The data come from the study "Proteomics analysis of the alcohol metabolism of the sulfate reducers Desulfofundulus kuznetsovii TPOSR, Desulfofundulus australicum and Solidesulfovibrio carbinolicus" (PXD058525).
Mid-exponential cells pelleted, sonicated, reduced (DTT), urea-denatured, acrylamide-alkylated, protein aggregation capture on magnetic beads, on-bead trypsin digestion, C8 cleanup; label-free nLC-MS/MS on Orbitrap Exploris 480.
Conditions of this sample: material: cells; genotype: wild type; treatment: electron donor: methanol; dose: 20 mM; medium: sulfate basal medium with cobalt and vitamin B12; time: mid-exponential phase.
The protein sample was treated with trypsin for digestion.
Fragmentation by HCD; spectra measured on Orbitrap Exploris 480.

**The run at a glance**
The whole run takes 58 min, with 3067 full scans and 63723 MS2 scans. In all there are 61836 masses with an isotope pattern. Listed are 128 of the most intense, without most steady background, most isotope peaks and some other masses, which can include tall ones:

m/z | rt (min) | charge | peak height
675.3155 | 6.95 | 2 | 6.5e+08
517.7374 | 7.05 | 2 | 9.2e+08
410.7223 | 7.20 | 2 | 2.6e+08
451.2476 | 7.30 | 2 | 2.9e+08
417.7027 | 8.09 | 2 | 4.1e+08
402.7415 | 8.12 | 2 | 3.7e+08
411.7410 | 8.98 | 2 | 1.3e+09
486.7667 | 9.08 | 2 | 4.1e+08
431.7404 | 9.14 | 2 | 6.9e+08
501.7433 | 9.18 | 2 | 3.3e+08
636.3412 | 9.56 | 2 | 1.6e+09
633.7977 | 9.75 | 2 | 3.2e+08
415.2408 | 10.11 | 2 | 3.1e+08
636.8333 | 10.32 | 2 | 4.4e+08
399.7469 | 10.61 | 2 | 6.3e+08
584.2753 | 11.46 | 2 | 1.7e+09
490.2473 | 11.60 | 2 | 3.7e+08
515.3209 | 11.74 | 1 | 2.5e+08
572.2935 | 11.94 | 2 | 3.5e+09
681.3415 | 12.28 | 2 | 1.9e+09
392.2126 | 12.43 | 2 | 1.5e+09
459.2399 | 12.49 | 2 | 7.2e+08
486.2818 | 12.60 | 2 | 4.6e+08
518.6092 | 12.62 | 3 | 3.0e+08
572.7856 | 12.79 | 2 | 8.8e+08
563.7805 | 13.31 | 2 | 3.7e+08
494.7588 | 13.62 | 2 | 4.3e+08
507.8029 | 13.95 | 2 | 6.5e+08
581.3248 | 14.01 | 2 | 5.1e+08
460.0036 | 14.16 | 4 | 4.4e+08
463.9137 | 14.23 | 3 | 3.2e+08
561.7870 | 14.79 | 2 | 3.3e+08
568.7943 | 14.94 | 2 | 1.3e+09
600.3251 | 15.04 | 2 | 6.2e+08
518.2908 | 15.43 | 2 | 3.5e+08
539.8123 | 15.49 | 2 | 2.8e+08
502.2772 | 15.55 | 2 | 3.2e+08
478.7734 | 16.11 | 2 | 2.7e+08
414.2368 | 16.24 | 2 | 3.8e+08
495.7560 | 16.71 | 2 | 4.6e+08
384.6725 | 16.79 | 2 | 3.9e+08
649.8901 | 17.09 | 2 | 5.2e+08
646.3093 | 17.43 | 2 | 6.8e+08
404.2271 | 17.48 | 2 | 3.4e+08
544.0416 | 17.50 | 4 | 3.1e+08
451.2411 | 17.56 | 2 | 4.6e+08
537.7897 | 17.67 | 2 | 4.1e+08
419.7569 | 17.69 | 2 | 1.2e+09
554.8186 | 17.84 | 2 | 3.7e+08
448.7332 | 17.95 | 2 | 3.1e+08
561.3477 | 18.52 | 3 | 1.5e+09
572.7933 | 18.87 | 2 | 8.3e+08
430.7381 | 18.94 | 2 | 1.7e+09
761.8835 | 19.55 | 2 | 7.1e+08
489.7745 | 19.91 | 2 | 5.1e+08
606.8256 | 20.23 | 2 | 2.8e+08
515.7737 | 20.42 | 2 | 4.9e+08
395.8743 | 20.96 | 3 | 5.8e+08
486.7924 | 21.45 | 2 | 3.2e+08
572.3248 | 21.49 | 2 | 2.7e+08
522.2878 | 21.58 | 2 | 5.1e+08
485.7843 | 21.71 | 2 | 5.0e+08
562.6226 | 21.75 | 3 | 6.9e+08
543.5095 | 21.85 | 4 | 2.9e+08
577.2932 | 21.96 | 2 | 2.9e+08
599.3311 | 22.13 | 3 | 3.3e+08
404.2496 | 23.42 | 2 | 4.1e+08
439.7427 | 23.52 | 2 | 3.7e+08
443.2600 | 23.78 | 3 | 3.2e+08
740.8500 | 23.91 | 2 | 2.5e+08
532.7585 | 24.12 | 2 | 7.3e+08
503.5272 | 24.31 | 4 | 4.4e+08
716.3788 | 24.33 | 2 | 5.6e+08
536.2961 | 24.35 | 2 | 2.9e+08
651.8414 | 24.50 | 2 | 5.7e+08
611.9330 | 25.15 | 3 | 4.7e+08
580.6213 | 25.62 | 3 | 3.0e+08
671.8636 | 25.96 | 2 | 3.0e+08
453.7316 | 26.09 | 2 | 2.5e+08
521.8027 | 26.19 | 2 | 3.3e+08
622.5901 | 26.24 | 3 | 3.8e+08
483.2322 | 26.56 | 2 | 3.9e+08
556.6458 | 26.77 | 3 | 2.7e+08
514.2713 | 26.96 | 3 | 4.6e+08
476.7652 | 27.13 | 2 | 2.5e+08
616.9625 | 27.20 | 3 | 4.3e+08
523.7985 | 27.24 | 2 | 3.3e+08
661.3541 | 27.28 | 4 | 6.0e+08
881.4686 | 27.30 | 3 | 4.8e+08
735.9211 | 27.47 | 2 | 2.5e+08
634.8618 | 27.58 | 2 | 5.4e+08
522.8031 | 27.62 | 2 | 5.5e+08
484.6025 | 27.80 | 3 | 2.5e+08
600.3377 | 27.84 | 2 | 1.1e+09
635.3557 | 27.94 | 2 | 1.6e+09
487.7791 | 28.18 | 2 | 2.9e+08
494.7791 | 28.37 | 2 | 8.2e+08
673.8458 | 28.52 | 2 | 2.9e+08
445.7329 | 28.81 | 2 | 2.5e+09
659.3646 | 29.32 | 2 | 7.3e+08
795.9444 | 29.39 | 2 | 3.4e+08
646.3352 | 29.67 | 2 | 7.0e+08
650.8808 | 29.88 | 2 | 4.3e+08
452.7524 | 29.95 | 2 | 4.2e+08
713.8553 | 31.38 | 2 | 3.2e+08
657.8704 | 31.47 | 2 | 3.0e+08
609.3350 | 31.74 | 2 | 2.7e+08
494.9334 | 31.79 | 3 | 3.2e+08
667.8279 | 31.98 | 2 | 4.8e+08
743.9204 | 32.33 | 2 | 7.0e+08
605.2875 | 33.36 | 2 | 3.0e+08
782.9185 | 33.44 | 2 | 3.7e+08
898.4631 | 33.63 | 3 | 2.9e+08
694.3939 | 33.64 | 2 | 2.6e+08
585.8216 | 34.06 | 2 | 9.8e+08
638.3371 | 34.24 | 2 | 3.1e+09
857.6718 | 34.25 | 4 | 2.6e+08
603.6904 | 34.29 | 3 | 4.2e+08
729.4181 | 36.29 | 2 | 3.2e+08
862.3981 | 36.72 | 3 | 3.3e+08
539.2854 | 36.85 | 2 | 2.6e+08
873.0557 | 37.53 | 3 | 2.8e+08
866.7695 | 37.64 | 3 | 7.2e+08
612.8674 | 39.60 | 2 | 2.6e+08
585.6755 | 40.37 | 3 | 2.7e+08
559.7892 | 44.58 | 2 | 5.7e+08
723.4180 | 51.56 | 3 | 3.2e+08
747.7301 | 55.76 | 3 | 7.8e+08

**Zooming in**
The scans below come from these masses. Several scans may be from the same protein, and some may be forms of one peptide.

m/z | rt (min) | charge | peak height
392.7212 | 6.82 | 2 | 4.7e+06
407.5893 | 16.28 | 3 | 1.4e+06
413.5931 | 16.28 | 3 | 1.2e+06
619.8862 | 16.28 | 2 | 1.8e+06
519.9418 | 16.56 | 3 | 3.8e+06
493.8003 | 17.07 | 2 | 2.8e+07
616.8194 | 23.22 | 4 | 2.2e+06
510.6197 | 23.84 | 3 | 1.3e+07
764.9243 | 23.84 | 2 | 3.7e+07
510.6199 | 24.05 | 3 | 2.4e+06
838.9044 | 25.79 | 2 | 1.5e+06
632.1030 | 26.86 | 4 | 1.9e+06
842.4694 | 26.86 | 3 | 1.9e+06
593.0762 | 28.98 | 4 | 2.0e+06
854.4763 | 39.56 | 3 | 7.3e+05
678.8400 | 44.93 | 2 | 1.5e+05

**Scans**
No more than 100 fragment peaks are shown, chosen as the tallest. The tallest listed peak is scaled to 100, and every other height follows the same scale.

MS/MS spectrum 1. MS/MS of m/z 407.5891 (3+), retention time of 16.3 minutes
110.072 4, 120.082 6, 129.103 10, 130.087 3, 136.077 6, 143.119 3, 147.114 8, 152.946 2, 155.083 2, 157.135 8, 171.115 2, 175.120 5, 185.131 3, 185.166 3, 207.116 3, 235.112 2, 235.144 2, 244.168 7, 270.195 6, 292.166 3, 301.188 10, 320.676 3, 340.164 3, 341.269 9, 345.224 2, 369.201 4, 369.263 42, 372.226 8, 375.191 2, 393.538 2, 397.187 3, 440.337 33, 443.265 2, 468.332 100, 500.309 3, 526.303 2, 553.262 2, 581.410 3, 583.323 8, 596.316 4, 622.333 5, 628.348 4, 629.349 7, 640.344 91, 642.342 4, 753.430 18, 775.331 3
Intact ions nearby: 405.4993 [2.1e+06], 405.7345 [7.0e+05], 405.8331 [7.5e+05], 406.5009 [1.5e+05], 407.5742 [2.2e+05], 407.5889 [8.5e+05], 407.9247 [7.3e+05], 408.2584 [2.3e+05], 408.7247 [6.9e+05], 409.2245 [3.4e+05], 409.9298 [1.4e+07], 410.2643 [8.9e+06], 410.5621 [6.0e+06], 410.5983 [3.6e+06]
Interpreted peaks:
* 129.103 = y(1)-H2O
* 130.087 = y(1)-NH3
* 143.119 = internal IG-CO
* 147.114 = y(1)
* 155.083 = internal T[-18.0106]A
* 171.115 = internal IG
* 244.168 = y(2)
* 270.195 = b(2)
* 292.166 = y(7)²⁺
* 301.188 = y(3)
* 320.676 = y(8)²⁺
* 341.269 = a(3)
* 369.263 = b(3)
* 372.226 = y(4)
* 440.337 = a(4)
* 443.265 = y(5)
* 468.332 = b(4)
* 526.303 = y(6)
* 581.410 = b(5)
* 583.323 = y(7)
* 622.333 = y(8)-H2O
* 640.344 = y(8)
* 753.430 = y(9)
Proposed peptides:
  RIVVIGGT[-18.0106]AAGPK - 90%

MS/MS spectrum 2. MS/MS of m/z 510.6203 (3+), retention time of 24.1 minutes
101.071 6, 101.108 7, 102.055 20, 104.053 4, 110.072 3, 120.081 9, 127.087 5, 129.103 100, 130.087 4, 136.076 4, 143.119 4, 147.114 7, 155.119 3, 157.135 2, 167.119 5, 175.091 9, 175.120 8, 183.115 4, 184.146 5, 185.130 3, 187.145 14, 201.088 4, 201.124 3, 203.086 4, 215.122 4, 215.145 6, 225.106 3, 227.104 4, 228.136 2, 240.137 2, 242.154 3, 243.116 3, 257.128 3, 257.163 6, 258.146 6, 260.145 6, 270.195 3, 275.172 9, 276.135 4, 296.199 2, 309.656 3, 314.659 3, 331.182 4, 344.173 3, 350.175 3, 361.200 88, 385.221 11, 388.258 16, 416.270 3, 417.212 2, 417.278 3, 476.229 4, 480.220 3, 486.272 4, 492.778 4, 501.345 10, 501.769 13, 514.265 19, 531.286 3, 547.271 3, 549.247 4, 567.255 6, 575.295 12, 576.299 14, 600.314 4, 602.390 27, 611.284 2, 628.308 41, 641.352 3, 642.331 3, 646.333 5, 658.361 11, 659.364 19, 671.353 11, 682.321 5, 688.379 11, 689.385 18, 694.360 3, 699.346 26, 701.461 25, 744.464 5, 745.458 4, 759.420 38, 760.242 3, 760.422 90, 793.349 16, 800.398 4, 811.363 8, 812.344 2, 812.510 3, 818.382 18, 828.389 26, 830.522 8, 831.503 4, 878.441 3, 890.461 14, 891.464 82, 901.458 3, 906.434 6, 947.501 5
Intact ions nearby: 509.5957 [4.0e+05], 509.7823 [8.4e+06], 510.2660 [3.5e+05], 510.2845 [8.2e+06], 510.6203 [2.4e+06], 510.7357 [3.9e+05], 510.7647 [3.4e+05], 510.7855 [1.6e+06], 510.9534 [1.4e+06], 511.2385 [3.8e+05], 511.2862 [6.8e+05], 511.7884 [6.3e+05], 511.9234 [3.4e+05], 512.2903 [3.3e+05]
Interpreted peaks:
* 101.071 = imm. Q
* 101.108 = imm. K
* 102.055 = imm. E
* 127.087 = b(2)-NH3²⁺
* 129.103 = y(1)-H2O
* 130.087 = y(1)-NH3
* 147.114 = y(1)
* 257.163 = y(2)-H2O
* 258.146 = y(2)-NH3
* 270.195 = b(2)
* 275.172 = y(2)
* 314.659 = b(5)²⁺
* 350.175 = b(6)²⁺
* 385.221 = b(3)
* 388.258 = y(3)
* 486.272 = a(4)
* 501.345 = y(4)
* 514.265 = b(4)
* 600.314 = a(5)
* 602.390 = y(5)
* 611.284 = b(5)-NH3
* 628.308 = b(5)
* 671.353 = a(6)
* 682.321 = b(6)-NH3
* 699.346 = b(6)
* 701.461 = y(6)
* 800.398 = a(7)
* 811.363 = b(7)-NH3
* 828.389 = b(7)
Proposed peptides:
  RLDENAEVTLLQK as its M+1 isotope - 99%

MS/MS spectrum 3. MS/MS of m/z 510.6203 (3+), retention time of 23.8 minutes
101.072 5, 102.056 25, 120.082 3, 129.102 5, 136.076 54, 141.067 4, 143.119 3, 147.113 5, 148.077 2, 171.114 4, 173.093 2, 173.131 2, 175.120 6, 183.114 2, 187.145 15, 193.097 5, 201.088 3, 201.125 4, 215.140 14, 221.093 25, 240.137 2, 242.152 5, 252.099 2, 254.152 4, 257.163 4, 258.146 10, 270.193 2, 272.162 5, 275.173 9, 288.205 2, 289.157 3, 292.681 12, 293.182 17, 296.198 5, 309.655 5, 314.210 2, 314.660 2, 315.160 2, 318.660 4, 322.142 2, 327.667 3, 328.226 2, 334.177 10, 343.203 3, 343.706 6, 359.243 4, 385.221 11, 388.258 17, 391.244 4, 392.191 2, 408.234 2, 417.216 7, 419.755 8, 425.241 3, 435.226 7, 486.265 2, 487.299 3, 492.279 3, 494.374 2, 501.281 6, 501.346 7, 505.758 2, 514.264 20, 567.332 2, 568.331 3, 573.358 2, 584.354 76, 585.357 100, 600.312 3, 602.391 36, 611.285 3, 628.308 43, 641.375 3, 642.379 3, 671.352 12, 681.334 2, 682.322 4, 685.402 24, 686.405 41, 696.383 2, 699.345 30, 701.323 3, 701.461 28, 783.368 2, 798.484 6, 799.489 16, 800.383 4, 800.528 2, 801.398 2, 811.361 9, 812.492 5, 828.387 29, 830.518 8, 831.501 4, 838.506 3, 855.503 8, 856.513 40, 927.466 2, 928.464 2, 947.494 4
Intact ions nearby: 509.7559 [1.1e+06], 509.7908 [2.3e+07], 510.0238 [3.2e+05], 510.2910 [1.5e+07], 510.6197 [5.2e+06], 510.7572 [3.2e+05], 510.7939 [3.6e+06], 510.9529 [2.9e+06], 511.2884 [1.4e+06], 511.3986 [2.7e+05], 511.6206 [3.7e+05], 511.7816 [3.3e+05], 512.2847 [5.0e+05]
Interpreted peaks:
* 101.072 = imm. Q
* 102.056 = imm. E
* 129.102 = y(1)-H2O
* 147.113 = y(1)
* 257.163 = y(2)-H2O
* 258.146 = y(2)-NH3
* 270.193 = b(2)
* 275.173 = y(2)
* 293.182 = y(5)-NH3²⁺
* 296.198 = internal VTL-H2O
* 314.210 = internal VTL
* 314.660 = b(5)²⁺
* 315.160 = b(5)²⁺ 13C
* 328.226 = internal TLL
* 385.221 = b(3)
* 388.258 = y(3)
* 501.346 = y(4)
* 505.758 = b(9)-H2O²⁺
* 514.264 = b(4)
* 585.357 = y(5)-NH3
* 600.312 = a(5)
* 602.391 = y(5)
* 611.285 = b(5)-NH3
* 628.308 = b(5)
* 671.352 = a(6)
* 681.334 = b(6)-H2O
* 682.322 = b(6)-NH3
* 699.345 = b(6)
* 701.461 = y(6)
* 811.361 = b(7)-NH3
* 812.492 = y(7)-H2O
* 828.387 = b(7)
* 927.466 = b(8)
* 928.464 = b(8) 13C
Proposed peptides:
  RLDENAEVTLLQK as its M+1 isotope - 99%

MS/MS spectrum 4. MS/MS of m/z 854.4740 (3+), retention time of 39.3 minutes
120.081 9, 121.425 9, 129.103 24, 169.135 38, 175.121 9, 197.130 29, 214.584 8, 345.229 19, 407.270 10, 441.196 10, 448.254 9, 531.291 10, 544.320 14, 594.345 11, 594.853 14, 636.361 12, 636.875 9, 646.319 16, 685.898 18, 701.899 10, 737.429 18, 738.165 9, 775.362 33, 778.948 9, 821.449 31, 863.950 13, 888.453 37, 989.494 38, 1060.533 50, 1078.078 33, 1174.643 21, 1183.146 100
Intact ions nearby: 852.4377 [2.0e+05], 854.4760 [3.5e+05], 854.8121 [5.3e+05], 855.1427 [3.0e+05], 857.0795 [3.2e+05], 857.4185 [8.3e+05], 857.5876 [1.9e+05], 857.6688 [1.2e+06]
Interpreted peaks:
* 169.135 = a(2)
* 175.121 = y(1)
* 197.130 = b(2)
* 345.229 = y(3)
* 407.270 = b(4)
* 531.291 = y(5)
* 544.320 = b(11)²⁺
* 646.319 = y(6)
* 685.898 = b(14)-H2O²⁺
* 775.362 = y(7)
* 821.449 = y(24)³⁺
* 888.453 = y(8)
* 989.494 = y(9)
* 1060.533 = y(10)
* 1078.078 = y(21)²⁺
* 1174.643 = y(23)-NH3²⁺
* 1183.146 = y(23)²⁺
Proposed peptides:
  VPPIPGRELAGVTTLATLEDADGLR - 90%

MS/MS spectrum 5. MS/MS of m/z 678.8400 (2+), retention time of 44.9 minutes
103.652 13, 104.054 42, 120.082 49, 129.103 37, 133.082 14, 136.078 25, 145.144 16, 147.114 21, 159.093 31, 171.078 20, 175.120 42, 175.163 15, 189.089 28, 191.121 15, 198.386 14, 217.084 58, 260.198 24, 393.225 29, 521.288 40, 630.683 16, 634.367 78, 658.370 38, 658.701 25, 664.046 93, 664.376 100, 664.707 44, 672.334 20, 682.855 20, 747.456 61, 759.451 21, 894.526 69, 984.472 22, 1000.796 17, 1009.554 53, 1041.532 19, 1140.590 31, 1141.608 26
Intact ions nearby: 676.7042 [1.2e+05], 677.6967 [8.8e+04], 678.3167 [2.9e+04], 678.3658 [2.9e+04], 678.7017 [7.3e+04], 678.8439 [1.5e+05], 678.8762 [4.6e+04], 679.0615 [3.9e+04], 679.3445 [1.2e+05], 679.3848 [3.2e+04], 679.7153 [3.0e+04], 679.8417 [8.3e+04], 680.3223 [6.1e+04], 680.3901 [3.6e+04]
Interpreted peaks:
* 104.054 = imm. M
* 120.082 = imm. F
* 175.120 = y(1)
* 189.089 = a(2)
* 217.084 = b(2)
* 393.225 = y(3)
* 521.288 = y(4)
* 634.367 = y(5)
* 747.456 = y(6)
* 894.526 = y(7)
* 1009.554 = y(8)
* 1140.590 = y(9)
Proposed peptides:
  TDMDFLIQFAR - 99%

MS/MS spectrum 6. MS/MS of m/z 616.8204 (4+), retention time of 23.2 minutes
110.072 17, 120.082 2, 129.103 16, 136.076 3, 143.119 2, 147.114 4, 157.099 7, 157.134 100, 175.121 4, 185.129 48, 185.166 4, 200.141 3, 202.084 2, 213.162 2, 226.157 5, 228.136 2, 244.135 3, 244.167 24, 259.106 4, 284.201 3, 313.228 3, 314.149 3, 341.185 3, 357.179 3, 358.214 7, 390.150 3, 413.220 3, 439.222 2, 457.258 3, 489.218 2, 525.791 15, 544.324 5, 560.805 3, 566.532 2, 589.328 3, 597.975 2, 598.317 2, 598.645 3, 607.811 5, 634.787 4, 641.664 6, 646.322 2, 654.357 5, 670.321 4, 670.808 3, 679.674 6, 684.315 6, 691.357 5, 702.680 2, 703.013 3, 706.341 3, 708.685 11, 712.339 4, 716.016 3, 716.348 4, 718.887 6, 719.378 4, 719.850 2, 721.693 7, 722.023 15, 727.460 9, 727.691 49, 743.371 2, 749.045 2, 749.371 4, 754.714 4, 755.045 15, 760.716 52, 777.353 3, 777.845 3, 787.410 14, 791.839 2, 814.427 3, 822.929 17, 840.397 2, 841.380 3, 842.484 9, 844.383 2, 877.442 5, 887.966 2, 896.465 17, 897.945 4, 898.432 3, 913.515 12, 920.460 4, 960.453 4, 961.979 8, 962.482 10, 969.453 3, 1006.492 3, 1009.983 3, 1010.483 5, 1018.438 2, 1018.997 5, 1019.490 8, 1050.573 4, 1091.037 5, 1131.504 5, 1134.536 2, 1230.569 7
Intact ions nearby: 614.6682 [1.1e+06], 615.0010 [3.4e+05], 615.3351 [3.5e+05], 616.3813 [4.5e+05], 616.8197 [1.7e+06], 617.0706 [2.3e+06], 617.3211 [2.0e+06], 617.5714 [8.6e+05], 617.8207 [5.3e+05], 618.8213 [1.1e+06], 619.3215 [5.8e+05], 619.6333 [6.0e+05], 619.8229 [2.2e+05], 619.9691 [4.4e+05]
Interpreted peaks:
* 110.072 = imm. H
* 120.082 = imm. F
* 129.103 = y(1)-H2O
* 147.114 = y(1)
* 157.099 = internal VG
* 157.134 = a(2)
* 185.129 = b(2)
* 185.166 = internal IV-CO
* 202.084 = internal SN
* 213.162 = internal IV
* 226.157 = y(2)-H2O
* 244.167 = y(2)
* 259.106 = internal GSN
* 284.201 = b(3)
* 313.228 = internal ALK
* 341.185 = y(3)-NH3
* 357.179 = internal DGAL
* 358.214 = y(3)
* 457.258 = y(9)²⁺
* 525.791 = y(10)²⁺
* 597.975 = y(17)³⁺
* 641.664 = y(18)³⁺
* 654.357 = y(13)²⁺
* 679.674 = y(19)³⁺
* 703.013 = b(21)³⁺
* 708.685 = y(20)³⁺
* 718.887 = y(14)²⁺
* 727.460 = y(7)
* 727.691 = y(21)³⁺
* 760.716 = y(22)³⁺
* 787.410 = y(15)²⁺
* 814.427 = y(16)-NH3²⁺
* 822.929 = y(16)²⁺
* 842.484 = y(8)
* 887.966 = y(17)-NH3²⁺
* 896.465 = y(17)²⁺
* 913.515 = y(9)
* 961.979 = y(18)²⁺
* 962.482 = y(18)²⁺ 13C
* 1010.483 = b(10)-H2O
* 1018.997 = y(19)²⁺
* 1019.490 = y(19)²⁺ 13C
* 1050.573 = y(10)
* 1091.037 = y(21)²⁺
Proposed peptides:
  AIVGSNMFAHESGIHADGALKNPK - 99%

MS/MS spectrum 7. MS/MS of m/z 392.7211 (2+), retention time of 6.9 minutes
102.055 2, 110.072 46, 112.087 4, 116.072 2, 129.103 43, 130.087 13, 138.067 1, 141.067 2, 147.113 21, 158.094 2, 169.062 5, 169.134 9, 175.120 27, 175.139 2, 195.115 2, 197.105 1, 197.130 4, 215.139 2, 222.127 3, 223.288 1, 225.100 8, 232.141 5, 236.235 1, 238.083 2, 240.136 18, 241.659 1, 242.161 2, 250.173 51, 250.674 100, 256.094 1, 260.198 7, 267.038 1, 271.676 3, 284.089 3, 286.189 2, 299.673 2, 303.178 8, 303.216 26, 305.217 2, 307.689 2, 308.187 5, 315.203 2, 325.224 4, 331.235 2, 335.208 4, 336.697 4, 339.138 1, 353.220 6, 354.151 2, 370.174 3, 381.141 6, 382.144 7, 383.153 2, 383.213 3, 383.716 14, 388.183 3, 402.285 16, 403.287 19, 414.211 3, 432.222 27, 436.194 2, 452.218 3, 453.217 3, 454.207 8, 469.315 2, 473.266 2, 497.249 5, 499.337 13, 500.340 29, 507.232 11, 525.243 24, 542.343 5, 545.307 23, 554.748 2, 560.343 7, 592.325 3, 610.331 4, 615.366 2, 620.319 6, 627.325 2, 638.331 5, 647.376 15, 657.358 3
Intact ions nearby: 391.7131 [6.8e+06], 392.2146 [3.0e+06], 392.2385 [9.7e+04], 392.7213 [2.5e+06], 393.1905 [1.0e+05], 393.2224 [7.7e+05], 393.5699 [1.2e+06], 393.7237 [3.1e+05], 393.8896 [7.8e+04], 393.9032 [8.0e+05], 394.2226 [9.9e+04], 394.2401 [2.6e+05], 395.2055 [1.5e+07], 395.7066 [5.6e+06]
Interpreted peaks:
* 110.072 = imm. H
* 129.103 = y(1)-H2O
* 130.087 = y(1)-NH3
* 147.113 = y(1)
* 197.105 = a(2)
* 225.100 = b(2)
* 260.198 = y(2)
* 331.235 = y(3)
* 383.716 = prec-H2O²⁺
* 436.194 = b(5)-H2O
* 454.207 = b(5)
* 497.249 = a(6)
* 507.232 = b(6)-H2O
* 525.243 = b(6)
* 560.343 = y(6)
* 610.331 = a(7)
* 620.319 = b(7)-H2O
* 638.331 = b(7)
* 647.376 = y(7)
Proposed peptides:
  HSGTAALK - 95%

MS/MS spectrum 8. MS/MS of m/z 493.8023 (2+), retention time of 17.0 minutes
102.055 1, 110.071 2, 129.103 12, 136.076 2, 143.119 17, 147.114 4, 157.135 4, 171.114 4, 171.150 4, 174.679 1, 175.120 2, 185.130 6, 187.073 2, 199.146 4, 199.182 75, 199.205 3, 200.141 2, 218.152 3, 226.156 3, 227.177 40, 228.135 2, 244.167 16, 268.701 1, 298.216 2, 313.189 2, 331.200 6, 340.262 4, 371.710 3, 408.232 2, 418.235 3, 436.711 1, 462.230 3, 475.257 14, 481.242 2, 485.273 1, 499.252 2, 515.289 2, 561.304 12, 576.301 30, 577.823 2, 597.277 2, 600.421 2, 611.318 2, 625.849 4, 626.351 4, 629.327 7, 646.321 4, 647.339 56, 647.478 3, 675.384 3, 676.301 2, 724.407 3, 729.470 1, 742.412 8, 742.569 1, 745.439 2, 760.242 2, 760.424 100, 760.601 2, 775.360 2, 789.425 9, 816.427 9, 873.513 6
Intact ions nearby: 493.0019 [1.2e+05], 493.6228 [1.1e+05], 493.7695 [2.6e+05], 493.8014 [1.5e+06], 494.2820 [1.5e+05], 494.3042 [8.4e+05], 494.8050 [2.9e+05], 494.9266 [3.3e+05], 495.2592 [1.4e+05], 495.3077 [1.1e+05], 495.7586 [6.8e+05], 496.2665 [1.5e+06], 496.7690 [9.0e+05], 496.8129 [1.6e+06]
Interpreted peaks:
* 129.103 = y(1)-H2O
* 147.114 = y(1)
* 157.135 = internal IA-CO
* 185.130 = internal IA
* 199.182 = a(2)
* 226.156 = y(2)-H2O
* 227.177 = b(2)
* 244.167 = y(2)
* 298.216 = internal IIA
* 313.189 = y(3)-H2O
* 331.200 = y(3)
* 340.262 = b(3)
* 371.710 = y(8)-H2O²⁺
* 418.235 = y(4)
* 475.257 = y(5)
* 576.301 = y(6)
* 629.327 = y(7)-H2O
* 647.339 = y(7)
* 742.412 = y(8)-H2O
* 760.424 = y(8)
* 873.513 = y(9)
Proposed peptides:
  LIIATGSSPK - 99%

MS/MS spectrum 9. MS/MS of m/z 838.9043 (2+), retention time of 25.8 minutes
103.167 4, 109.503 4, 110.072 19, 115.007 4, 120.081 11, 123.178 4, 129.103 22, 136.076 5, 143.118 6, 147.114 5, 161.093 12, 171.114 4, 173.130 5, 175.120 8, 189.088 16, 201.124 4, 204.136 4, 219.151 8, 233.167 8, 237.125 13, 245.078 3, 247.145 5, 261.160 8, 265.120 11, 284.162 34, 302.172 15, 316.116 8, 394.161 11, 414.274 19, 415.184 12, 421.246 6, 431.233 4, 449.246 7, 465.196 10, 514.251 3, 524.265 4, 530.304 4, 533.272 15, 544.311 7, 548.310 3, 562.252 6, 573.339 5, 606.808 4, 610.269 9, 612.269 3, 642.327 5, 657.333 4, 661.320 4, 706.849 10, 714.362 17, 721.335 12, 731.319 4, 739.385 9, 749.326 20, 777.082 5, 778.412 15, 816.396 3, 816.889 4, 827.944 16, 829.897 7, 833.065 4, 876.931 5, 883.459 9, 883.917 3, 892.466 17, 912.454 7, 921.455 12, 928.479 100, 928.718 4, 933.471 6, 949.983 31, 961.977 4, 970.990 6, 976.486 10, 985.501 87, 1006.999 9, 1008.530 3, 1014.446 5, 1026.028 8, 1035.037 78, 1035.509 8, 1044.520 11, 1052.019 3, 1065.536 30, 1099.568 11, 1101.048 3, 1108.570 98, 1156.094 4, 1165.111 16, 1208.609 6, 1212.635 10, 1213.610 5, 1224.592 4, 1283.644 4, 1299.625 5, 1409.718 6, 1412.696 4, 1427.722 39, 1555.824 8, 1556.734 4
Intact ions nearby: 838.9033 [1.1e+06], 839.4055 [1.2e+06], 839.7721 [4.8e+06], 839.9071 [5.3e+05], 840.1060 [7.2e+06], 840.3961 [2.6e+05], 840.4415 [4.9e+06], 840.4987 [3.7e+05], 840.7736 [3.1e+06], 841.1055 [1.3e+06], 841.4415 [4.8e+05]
Interpreted peaks:
* 110.072 = imm. H
* 120.081 = imm. F
* 136.076 = imm. Y
* 175.120 = y(1)
* 237.125 = a(2)
* 265.120 = b(2)
* 394.161 = b(3)
* 415.184 = internal EEVG
* 465.196 = b(4)
* 524.265 = y(9)-H2O²⁺
* 533.272 = y(9)²⁺
* 573.339 = y(5)
* 606.808 = y(10)²⁺
* 612.269 = b(5)
* 642.327 = y(11)²⁺
* 706.849 = y(12)²⁺
* 721.335 = a(6)
* 731.319 = b(6)-H2O
* 749.326 = b(6)
* 829.897 = prec-H2O²⁺
* 928.479 = y(8)
* 1065.536 = y(9)
* 1283.644 = y(11)
* 1412.696 = y(12)
Proposed peptides:
  TYEAFHPEEVGLER - 99%

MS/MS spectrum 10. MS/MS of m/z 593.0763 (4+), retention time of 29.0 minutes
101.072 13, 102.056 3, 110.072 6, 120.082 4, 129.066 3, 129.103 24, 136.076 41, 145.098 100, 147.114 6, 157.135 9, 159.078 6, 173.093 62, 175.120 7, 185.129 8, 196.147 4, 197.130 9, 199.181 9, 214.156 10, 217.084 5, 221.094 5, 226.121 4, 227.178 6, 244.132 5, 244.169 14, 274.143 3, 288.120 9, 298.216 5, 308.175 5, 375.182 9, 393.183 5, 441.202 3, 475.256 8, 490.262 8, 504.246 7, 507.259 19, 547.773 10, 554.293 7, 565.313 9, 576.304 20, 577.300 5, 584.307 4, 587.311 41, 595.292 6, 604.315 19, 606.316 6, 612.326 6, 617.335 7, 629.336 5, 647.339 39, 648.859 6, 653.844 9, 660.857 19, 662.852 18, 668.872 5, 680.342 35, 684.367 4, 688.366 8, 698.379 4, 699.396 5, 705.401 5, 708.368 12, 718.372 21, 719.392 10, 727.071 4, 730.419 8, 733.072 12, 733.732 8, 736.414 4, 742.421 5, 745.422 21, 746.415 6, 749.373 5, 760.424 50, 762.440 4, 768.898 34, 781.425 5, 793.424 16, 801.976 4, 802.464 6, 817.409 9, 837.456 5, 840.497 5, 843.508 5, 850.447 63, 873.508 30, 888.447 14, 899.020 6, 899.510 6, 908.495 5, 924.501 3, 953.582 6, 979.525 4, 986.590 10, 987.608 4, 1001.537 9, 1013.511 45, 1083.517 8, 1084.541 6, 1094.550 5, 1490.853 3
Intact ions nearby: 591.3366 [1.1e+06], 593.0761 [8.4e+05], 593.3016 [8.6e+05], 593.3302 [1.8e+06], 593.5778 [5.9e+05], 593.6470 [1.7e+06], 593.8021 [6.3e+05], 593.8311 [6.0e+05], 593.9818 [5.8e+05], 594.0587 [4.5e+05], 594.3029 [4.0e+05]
Relative to scan 8, this peptide measures about 1382.69 Da heavier. Recurring here: scan 8's y(1), y(2), y(5), y(6), y(7), y(8) and y(9).
Interpreted peaks:
* 102.056 = imm. E
* 110.072 = imm. H
* 129.103 = y(1)-H2O
* 136.076 = imm. Y
* 145.098 = a(2)
* 147.114 = y(1)
* 173.093 = b(2)
* 244.169 = y(2)
* 274.143 = b(3)
* 288.120 = internal TGE
* 308.175 = internal IGH
* 375.182 = b(8)-H2O²⁺
* 475.256 = y(5)
* 504.246 = internal PYDK
* 576.304 = y(6)
* 617.335 = internal PYDKL
* 629.336 = y(7)-H2O
* 647.339 = y(7)
* 699.396 = y(20)³⁺
* 730.419 = internal PYDKLI
* 733.072 = y(21)³⁺
* 736.414 = y(14)-H2O²⁺
* 742.421 = y(8)-H2O
* 745.422 = y(14)²⁺
* 749.373 = b(8)-H2O
* 760.424 = y(8)
* 801.976 = y(15)²⁺
* 873.508 = y(9)
* 899.020 = y(17)²⁺
* 986.590 = y(10)
Proposed peptides:
  TATGEIGHLPYDKLIIATGSSPK - 99%
Apparently also in the isolation window: AILAEAEEIAR [z=2] - y(1) 175.120, b(2) 185.129, b(3) 298.216, y(6) 688.366, b(7) 698.379, y(7) 817.409, y(8) 888.447, y(9) 1001.537

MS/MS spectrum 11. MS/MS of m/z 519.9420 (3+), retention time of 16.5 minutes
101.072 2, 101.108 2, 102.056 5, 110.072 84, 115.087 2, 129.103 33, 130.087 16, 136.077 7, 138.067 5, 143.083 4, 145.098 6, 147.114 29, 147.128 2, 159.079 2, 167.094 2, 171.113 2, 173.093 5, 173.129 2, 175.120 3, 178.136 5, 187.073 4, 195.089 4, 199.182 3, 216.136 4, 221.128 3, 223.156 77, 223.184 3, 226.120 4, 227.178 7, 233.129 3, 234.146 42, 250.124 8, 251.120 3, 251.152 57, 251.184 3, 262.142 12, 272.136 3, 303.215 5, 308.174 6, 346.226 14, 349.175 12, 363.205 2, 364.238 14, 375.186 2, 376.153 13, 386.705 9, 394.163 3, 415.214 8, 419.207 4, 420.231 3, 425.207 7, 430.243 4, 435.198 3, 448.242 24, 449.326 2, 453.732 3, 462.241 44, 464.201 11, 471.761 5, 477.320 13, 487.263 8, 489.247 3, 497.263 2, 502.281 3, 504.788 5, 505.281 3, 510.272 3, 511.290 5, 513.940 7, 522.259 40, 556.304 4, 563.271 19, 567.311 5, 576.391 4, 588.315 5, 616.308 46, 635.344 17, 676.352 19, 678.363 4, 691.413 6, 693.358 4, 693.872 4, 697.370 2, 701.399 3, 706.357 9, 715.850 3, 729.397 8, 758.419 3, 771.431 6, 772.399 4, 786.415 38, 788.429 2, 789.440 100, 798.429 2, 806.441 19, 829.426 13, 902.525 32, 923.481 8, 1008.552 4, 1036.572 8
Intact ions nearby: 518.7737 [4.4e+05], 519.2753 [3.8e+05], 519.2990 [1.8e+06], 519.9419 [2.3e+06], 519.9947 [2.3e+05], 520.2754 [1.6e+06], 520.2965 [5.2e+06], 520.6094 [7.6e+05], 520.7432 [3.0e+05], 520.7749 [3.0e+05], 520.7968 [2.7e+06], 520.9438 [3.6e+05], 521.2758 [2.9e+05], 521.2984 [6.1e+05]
Interpreted peaks:
* 101.108 = imm. K
* 102.056 = imm. E
* 110.072 = imm. H
* 129.103 = y(1)-H2O
* 130.087 = y(1)-NH3
* 136.077 = imm. Y
* 147.114 = y(1)
* 262.142 = y(2)
* 308.174 = internal IGH
* 376.153 = internal PYD
* 386.705 = y(6)²⁺
* 415.214 = y(7)²⁺
* 425.207 = y(3)
* 430.243 = b(4)
* 453.732 = b(9)-NH3²⁺
* 462.241 = b(9)²⁺
* 471.761 = y(8)²⁺
* 487.263 = b(5)
* 510.272 = b(10)-NH3²⁺
* 513.940 = prec-H2O³⁺
* 522.259 = y(4)
* 567.311 = b(11)²⁺
* 588.315 = a(6)
* 616.308 = b(6)
* 635.344 = y(5)
* 701.399 = a(7)
* 706.357 = b(13)²⁺
* 729.397 = b(7)
* 758.419 = a(8)
* 772.399 = y(6)
* 786.415 = b(8)
* 829.426 = y(7)
* 923.481 = b(9)
Proposed peptides:
  RTATGEIGHLPYDK - 99%
Apparently also in the isolation window: HILIVDDSK [z=2] - y(2) 234.146, b(2) 251.152, y(3) 349.175, b(3) 364.238, y(4) 464.201, b(4) 477.320, y(5) 563.271, b(5) 576.391, y(6) 676.352, b(6) 691.413, y(7) 789.440, b(7) 806.441, y(8) 902.525

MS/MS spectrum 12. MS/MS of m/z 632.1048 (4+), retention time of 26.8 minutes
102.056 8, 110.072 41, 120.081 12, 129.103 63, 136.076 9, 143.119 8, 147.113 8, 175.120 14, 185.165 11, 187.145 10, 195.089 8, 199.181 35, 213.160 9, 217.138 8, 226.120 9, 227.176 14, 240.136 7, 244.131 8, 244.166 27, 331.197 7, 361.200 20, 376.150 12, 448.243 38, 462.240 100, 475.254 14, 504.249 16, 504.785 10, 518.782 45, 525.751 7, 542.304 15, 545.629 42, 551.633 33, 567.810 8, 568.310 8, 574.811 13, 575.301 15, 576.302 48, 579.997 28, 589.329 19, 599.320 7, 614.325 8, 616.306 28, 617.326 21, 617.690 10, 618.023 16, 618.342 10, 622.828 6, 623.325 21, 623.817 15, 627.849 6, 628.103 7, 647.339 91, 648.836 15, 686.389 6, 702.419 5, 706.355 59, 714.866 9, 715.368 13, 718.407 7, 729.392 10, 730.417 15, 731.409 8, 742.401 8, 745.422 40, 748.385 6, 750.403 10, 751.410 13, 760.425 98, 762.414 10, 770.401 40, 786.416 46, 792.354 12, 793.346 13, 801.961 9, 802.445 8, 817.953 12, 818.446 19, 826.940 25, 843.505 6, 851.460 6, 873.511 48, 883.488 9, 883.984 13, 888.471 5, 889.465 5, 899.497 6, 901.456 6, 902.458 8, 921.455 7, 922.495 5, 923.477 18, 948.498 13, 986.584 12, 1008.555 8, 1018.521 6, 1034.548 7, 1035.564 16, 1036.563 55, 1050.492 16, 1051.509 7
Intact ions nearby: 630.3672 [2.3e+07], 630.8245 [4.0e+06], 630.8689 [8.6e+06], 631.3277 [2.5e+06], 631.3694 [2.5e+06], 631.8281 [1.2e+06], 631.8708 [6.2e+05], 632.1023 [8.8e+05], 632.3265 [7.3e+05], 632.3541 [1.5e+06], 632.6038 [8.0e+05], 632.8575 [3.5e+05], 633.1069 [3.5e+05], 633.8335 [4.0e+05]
Compared with scan 10, the neutral mass is about 156.11 Da heavier. The peaks in common include that scan's y(5), y(6), y(7), y(8), y(9), y(10), y(14)²⁺ and y(15)²⁺.
Interpreted peaks:
* 102.056 = imm. E
* 110.072 = imm. H
* 129.103 = y(1)-H2O
* 136.076 = imm. Y
* 147.113 = y(1)
* 195.089 = internal GH
* 199.181 = internal LI-CO
* 227.176 = internal LI
* 244.131 = b(5)²⁺
* 244.166 = y(2)
* 331.197 = y(3)
* 376.150 = internal PYD
* 462.240 = b(9)²⁺
* 475.254 = y(5)
* 504.249 = internal PYDK
* 518.782 = b(10)²⁺
* 551.633 = b(15)³⁺
* 567.810 = y(22)⁴⁺
* 576.302 = y(6)
* 589.329 = b(16)³⁺
* 616.306 = b(6)
* 627.849 = prec-NH3⁴⁺
* 628.103 = prec-NH3⁴⁺ 13C
* 647.339 = y(7)
* 648.836 = b(12)²⁺
* 706.355 = b(13)²⁺
* 729.392 = b(7)
* 730.417 = internal PYDKLI
* 742.401 = y(8)-H2O
* 745.422 = y(14)²⁺
* 760.425 = y(8)
* 770.401 = b(14)²⁺
* 786.416 = b(8)
* 801.961 = y(15)²⁺
* 826.940 = b(15)²⁺
* 873.511 = y(9)
* 883.488 = b(16)²⁺
* 883.984 = b(16)²⁺ 13C
* 923.477 = b(9)
* 986.584 = y(10)
* 1036.563 = b(10)
Proposed peptides:
  RTATGEIGHLPYDKLIIATGSSPK - 99%

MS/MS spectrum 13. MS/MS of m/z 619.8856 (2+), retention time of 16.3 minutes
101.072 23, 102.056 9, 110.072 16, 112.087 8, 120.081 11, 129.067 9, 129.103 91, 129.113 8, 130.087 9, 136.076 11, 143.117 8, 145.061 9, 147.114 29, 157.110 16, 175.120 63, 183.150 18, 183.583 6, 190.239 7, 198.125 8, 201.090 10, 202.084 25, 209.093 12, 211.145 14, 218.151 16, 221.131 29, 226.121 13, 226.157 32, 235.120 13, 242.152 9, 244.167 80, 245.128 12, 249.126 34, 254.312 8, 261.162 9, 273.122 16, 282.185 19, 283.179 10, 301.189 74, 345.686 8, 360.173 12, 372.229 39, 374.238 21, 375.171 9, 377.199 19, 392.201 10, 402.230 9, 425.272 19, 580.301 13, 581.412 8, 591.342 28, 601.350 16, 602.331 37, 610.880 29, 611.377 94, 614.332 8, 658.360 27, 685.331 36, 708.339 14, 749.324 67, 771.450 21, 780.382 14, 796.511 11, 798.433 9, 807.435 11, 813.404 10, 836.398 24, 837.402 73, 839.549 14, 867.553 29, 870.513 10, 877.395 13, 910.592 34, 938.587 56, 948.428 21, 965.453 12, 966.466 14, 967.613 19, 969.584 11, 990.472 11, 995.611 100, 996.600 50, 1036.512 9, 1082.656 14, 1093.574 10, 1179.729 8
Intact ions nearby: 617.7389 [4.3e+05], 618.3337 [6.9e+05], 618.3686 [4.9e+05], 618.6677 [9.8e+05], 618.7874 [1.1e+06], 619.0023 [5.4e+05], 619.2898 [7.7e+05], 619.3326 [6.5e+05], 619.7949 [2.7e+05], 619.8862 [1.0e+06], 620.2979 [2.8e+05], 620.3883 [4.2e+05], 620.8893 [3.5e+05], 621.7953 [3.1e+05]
Relative to scan 1, the neutral mass is about 18.01 Da heavier. Shared peaks include that scan's b(5), y(1), y(2), y(3) and y(4). Moved by the same mass: that scan's y(8) to 658.360, y(9) to 771.450.
Interpreted peaks:
* 112.087 = imm. R-NH3
* 129.103 = y(1)-H2O
* 129.113 = a(1)
* 130.087 = y(1)-NH3
* 147.114 = y(1)
* 226.121 = internal AGP
* 226.157 = y(2)-H2O
* 244.167 = y(2)
* 283.179 = y(3)-H2O
* 301.189 = y(3)
* 372.229 = y(4)
* 425.272 = b(9)-H2O²⁺
* 581.412 = b(5)
* 610.880 = prec-H2O²⁺
* 611.377 = prec-NH3²⁺
* 658.360 = y(8)
* 771.450 = y(9)
* 796.511 = b(8)
* 839.549 = a(9)
* 867.553 = b(9)
* 870.513 = y(10)
* 910.592 = a(10)
* 938.587 = b(10)
* 967.613 = a(11)
* 969.584 = y(11)
* 995.611 = b(11)
* 1082.656 = y(12)
Proposed peptides:
  RIVVIGGTAAGPK - 99%

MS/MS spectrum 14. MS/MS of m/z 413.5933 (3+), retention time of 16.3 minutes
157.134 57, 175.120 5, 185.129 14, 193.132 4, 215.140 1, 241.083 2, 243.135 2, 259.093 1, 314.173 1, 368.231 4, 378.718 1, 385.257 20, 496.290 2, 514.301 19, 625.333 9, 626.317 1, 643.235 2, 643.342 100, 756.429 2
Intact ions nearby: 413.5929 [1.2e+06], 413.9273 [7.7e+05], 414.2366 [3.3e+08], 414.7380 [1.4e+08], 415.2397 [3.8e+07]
Interpreted peaks: no assignments
Proposed peptides: unidentified
Some peaks fit a peptide that may have been co-isolated: ALEEPLR [z=2] - y(1) 175.120, b(2) 185.129, b(3) 314.173, y(3) 385.257, y(4) 514.301, y(5) 643.342, y(6) 756.429

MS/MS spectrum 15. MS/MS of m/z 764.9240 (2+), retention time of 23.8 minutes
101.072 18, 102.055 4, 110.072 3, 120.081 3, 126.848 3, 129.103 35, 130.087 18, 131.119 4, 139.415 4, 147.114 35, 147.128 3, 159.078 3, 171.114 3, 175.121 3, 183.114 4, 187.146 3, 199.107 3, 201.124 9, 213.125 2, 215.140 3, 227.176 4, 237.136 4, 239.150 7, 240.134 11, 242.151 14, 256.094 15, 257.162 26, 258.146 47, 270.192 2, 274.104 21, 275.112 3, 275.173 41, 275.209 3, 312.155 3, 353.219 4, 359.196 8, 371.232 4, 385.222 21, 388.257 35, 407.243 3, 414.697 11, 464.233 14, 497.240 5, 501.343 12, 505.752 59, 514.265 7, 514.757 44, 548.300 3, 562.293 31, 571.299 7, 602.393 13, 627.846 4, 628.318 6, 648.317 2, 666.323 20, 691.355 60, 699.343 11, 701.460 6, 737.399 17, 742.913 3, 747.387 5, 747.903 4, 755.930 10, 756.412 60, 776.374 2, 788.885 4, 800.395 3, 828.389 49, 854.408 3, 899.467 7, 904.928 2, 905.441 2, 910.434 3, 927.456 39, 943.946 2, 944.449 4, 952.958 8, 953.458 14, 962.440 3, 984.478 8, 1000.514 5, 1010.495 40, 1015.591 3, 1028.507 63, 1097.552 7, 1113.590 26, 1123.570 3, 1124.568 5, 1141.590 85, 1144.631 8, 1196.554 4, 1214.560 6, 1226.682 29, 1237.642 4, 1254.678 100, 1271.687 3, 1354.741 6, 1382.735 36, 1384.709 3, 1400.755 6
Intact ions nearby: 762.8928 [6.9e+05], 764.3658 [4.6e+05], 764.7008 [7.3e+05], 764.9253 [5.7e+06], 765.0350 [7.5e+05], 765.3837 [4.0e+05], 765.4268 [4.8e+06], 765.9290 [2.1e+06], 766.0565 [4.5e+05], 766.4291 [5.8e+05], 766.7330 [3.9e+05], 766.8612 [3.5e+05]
Interpreted peaks:
* 101.072 = imm. Q
* 102.055 = imm. E
* 129.103 = y(1)-H2O
* 130.087 = y(1)-NH3
* 147.114 = y(1)
* 183.114 = internal VT-H2O
* 187.146 = internal TL-CO
* 201.124 = internal VT
* 215.140 = internal TL
* 227.176 = internal LL
* 242.151 = internal LQ
* 257.162 = y(2)-H2O
* 258.146 = y(2)-NH3
* 270.192 = b(2)
* 275.173 = y(2)
* 371.232 = y(3)-NH3
* 385.222 = b(3)
* 388.257 = y(3)
* 407.243 = y(7)-NH3²⁺
* 414.697 = b(7)²⁺
* 464.233 = b(8)²⁺
* 497.240 = b(4)-NH3
* 501.343 = y(4)
* 505.752 = b(9)-H2O²⁺
* 514.265 = b(4)
* 514.757 = b(9)²⁺
* 562.293 = b(10)-H2O²⁺
* 571.299 = b(10)²⁺
* 602.393 = y(5)
* 627.846 = b(11)²⁺
* 699.343 = b(6)
* 701.460 = y(6)
* 756.412 = prec-NH3²⁺
* 800.395 = a(7)
* 828.389 = b(7)
* 899.467 = a(8)
* 910.434 = b(8)-NH3
* 927.456 = b(8)
* 1000.514 = a(9)
* 1010.495 = b(9)-H2O
* 1015.591 = y(9)
* 1028.507 = b(9)
* 1113.590 = a(10)
* 1124.568 = b(10)-NH3
* 1141.590 = b(10)
* 1144.631 = y(10)
* 1226.682 = a(11)
* 1237.642 = b(11)-NH3
* 1254.678 = b(11)
* 1354.741 = y(12)-H2O
* 1382.735 = b(12)
Proposed peptides:
  RLDENAEVTLLQK - 99%

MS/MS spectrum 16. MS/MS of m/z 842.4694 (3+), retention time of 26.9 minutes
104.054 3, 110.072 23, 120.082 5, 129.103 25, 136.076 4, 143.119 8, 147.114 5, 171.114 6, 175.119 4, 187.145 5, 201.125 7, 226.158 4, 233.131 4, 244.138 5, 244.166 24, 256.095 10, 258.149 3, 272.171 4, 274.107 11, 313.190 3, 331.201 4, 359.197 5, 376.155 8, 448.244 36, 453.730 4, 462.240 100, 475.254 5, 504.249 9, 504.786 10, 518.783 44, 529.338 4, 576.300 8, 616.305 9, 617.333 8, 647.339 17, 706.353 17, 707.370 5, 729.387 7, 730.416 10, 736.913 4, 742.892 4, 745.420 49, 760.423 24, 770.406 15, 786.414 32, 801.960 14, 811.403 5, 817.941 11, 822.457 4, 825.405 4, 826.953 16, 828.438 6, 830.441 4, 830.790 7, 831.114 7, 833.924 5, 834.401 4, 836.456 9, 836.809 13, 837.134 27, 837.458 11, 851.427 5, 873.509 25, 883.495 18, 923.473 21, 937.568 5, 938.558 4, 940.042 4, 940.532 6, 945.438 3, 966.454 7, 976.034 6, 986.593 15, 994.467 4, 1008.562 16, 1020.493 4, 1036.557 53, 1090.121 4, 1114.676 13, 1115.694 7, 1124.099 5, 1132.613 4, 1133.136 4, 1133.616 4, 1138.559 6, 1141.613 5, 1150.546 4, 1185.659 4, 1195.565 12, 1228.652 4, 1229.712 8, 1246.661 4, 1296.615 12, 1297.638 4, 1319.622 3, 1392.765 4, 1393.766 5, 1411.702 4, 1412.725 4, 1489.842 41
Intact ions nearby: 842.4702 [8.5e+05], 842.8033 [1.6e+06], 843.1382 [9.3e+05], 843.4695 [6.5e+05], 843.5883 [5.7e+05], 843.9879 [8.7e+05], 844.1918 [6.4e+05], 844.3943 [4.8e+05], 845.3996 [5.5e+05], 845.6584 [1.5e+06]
The same neutral mass as scan 12, at another charge and at about the same time. Recurring here: scan 12's y(5), y(6), y(7), y(8), y(9), y(10), y(14)²⁺ and y(15)²⁺.
Interpreted peaks:
* 110.072 = imm. H
* 129.103 = y(1)-H2O
* 136.076 = imm. Y
* 143.119 = internal IG-CO
* 147.114 = y(1)
* 171.114 = internal IG
* 226.158 = y(2)-H2O
* 244.138 = b(5)²⁺
* 244.166 = y(2)
* 313.190 = y(3)-H2O
* 331.201 = y(3)
* 376.155 = internal PYD
* 453.730 = b(9)-NH3²⁺
* 462.240 = b(9)²⁺
* 475.254 = y(5)
* 504.249 = internal PYDK
* 518.783 = b(10)²⁺
* 576.300 = y(6)
* 616.305 = b(6)
* 617.333 = internal PYDKL
* 647.339 = y(7)
* 706.353 = b(13)²⁺
* 729.387 = b(7)
* 730.416 = internal PYDKLI
* 736.913 = y(14)-NH3²⁺
* 745.420 = y(14)²⁺
* 760.423 = y(8)
* 770.406 = b(14)²⁺
* 786.414 = b(8)
* 801.960 = y(15)²⁺
* 817.941 = b(15)-H2O²⁺
* 826.953 = b(15)²⁺
* 836.456 = prec-H2O³⁺
* 873.509 = y(9)
* 883.495 = b(16)²⁺
* 923.473 = b(9)
* 940.042 = b(17)²⁺
* 986.593 = y(10)
* 1008.562 = a(10)
* 1036.557 = b(10)
* 1114.676 = y(11)
* 1132.613 = b(22)-H2O²⁺
* 1133.616 = b(11)
* 1141.613 = b(22)²⁺
* 1229.712 = y(12)
* 1392.765 = y(13)
* 1393.766 = y(13) 13C
* 1411.702 = b(13)
* 1489.842 = y(14)
Proposed peptides:
  RTATGEIGHLPYDKLIIATGSSPK - 99%

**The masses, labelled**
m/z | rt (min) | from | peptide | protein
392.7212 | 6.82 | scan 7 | HSGTAALK | Homocitrate synthase NifV (A0A1M6IT90)
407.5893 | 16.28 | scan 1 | RIVVIGGT[-18.0106]AAGPK | Pyridine nucleotide-disulfide oxidoreductase (A0A4P6HL50)
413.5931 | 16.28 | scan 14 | no label | -
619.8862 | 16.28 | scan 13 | RIVVIGGTAAGPK | Pyridine nucleotide-disulfide oxidoreductase (A0A4P6HL50)
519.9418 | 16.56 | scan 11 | RTATGEIGHLPYDK | Pyridine nucleotide-disulfide oxidoreductase (A0A4P6HL50)
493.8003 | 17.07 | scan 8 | LIIATGSSPK | Pyridine nucleotide-disulfide oxidoreductase (A0A4P6HL50)
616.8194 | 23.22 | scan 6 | AIVGSNMFAHESGIHADGALKNPK | Homocitrate synthase NifV (A0A1M6IT90)
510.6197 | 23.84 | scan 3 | RLDENAEVTLLQK as its M+1 isotope | Pyridine nucleotide-disulfide oxidoreductase (A0A4P6HL50)
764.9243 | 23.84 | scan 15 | RLDENAEVTLLQK | Pyridine nucleotide-disulfide oxidoreductase (A0A4P6HL50)
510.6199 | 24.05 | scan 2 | RLDENAEVTLLQK as its M+1 isotope | Pyridine nucleotide-disulfide oxidoreductase (A0A4P6HL50)
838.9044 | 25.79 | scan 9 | TYEAFHPEEVGLER | Homocitrate synthase NifV (A0A1M6IT90)
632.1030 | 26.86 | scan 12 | RTATGEIGHLPYDKLIIATGSSPK | Pyridine nucleotide-disulfide oxidoreductase (A0A4P6HL50)
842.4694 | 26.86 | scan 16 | RTATGEIGHLPYDKLIIATGSSPK | Pyridine nucleotide-disulfide oxidoreductase (A0A4P6HL50)
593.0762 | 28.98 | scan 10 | TATGEIGHLPYDKLIIATGSSPK | Pyridine nucleotide-disulfide oxidoreductase (A0A4P6HL50)
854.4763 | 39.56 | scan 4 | VPPIPGRELAGVTTLATLEDADGLR | Pyridine nucleotide-disulfide oxidoreductase (A0A4P6HL50)
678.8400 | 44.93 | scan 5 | TDMDFLIQFAR | Homocitrate synthase NifV (A0A1M6IT90)

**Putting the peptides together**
- Scans 1, 2, 3, 4, 8, 10, 11, 12, 13, 15 and 16: 7 peptides of Pyridine nucleotide-disulfide oxidoreductase (C3Y92_12115, A0A4P6HL50, Solidesulfovibrio carbinolicus). These scans cover residues 5-17, 24-36 and 103-151 of its 564 residues.
- Scans 5, 6, 7 and 9: 4 peptides of Homocitrate synthase NifV (SAMN02745219_02409, A0A1M6IT90, Desulfofundulus thermosubterraneus). These scans cover residues 155-165, 288-325 and 332-339 of its 388 residues.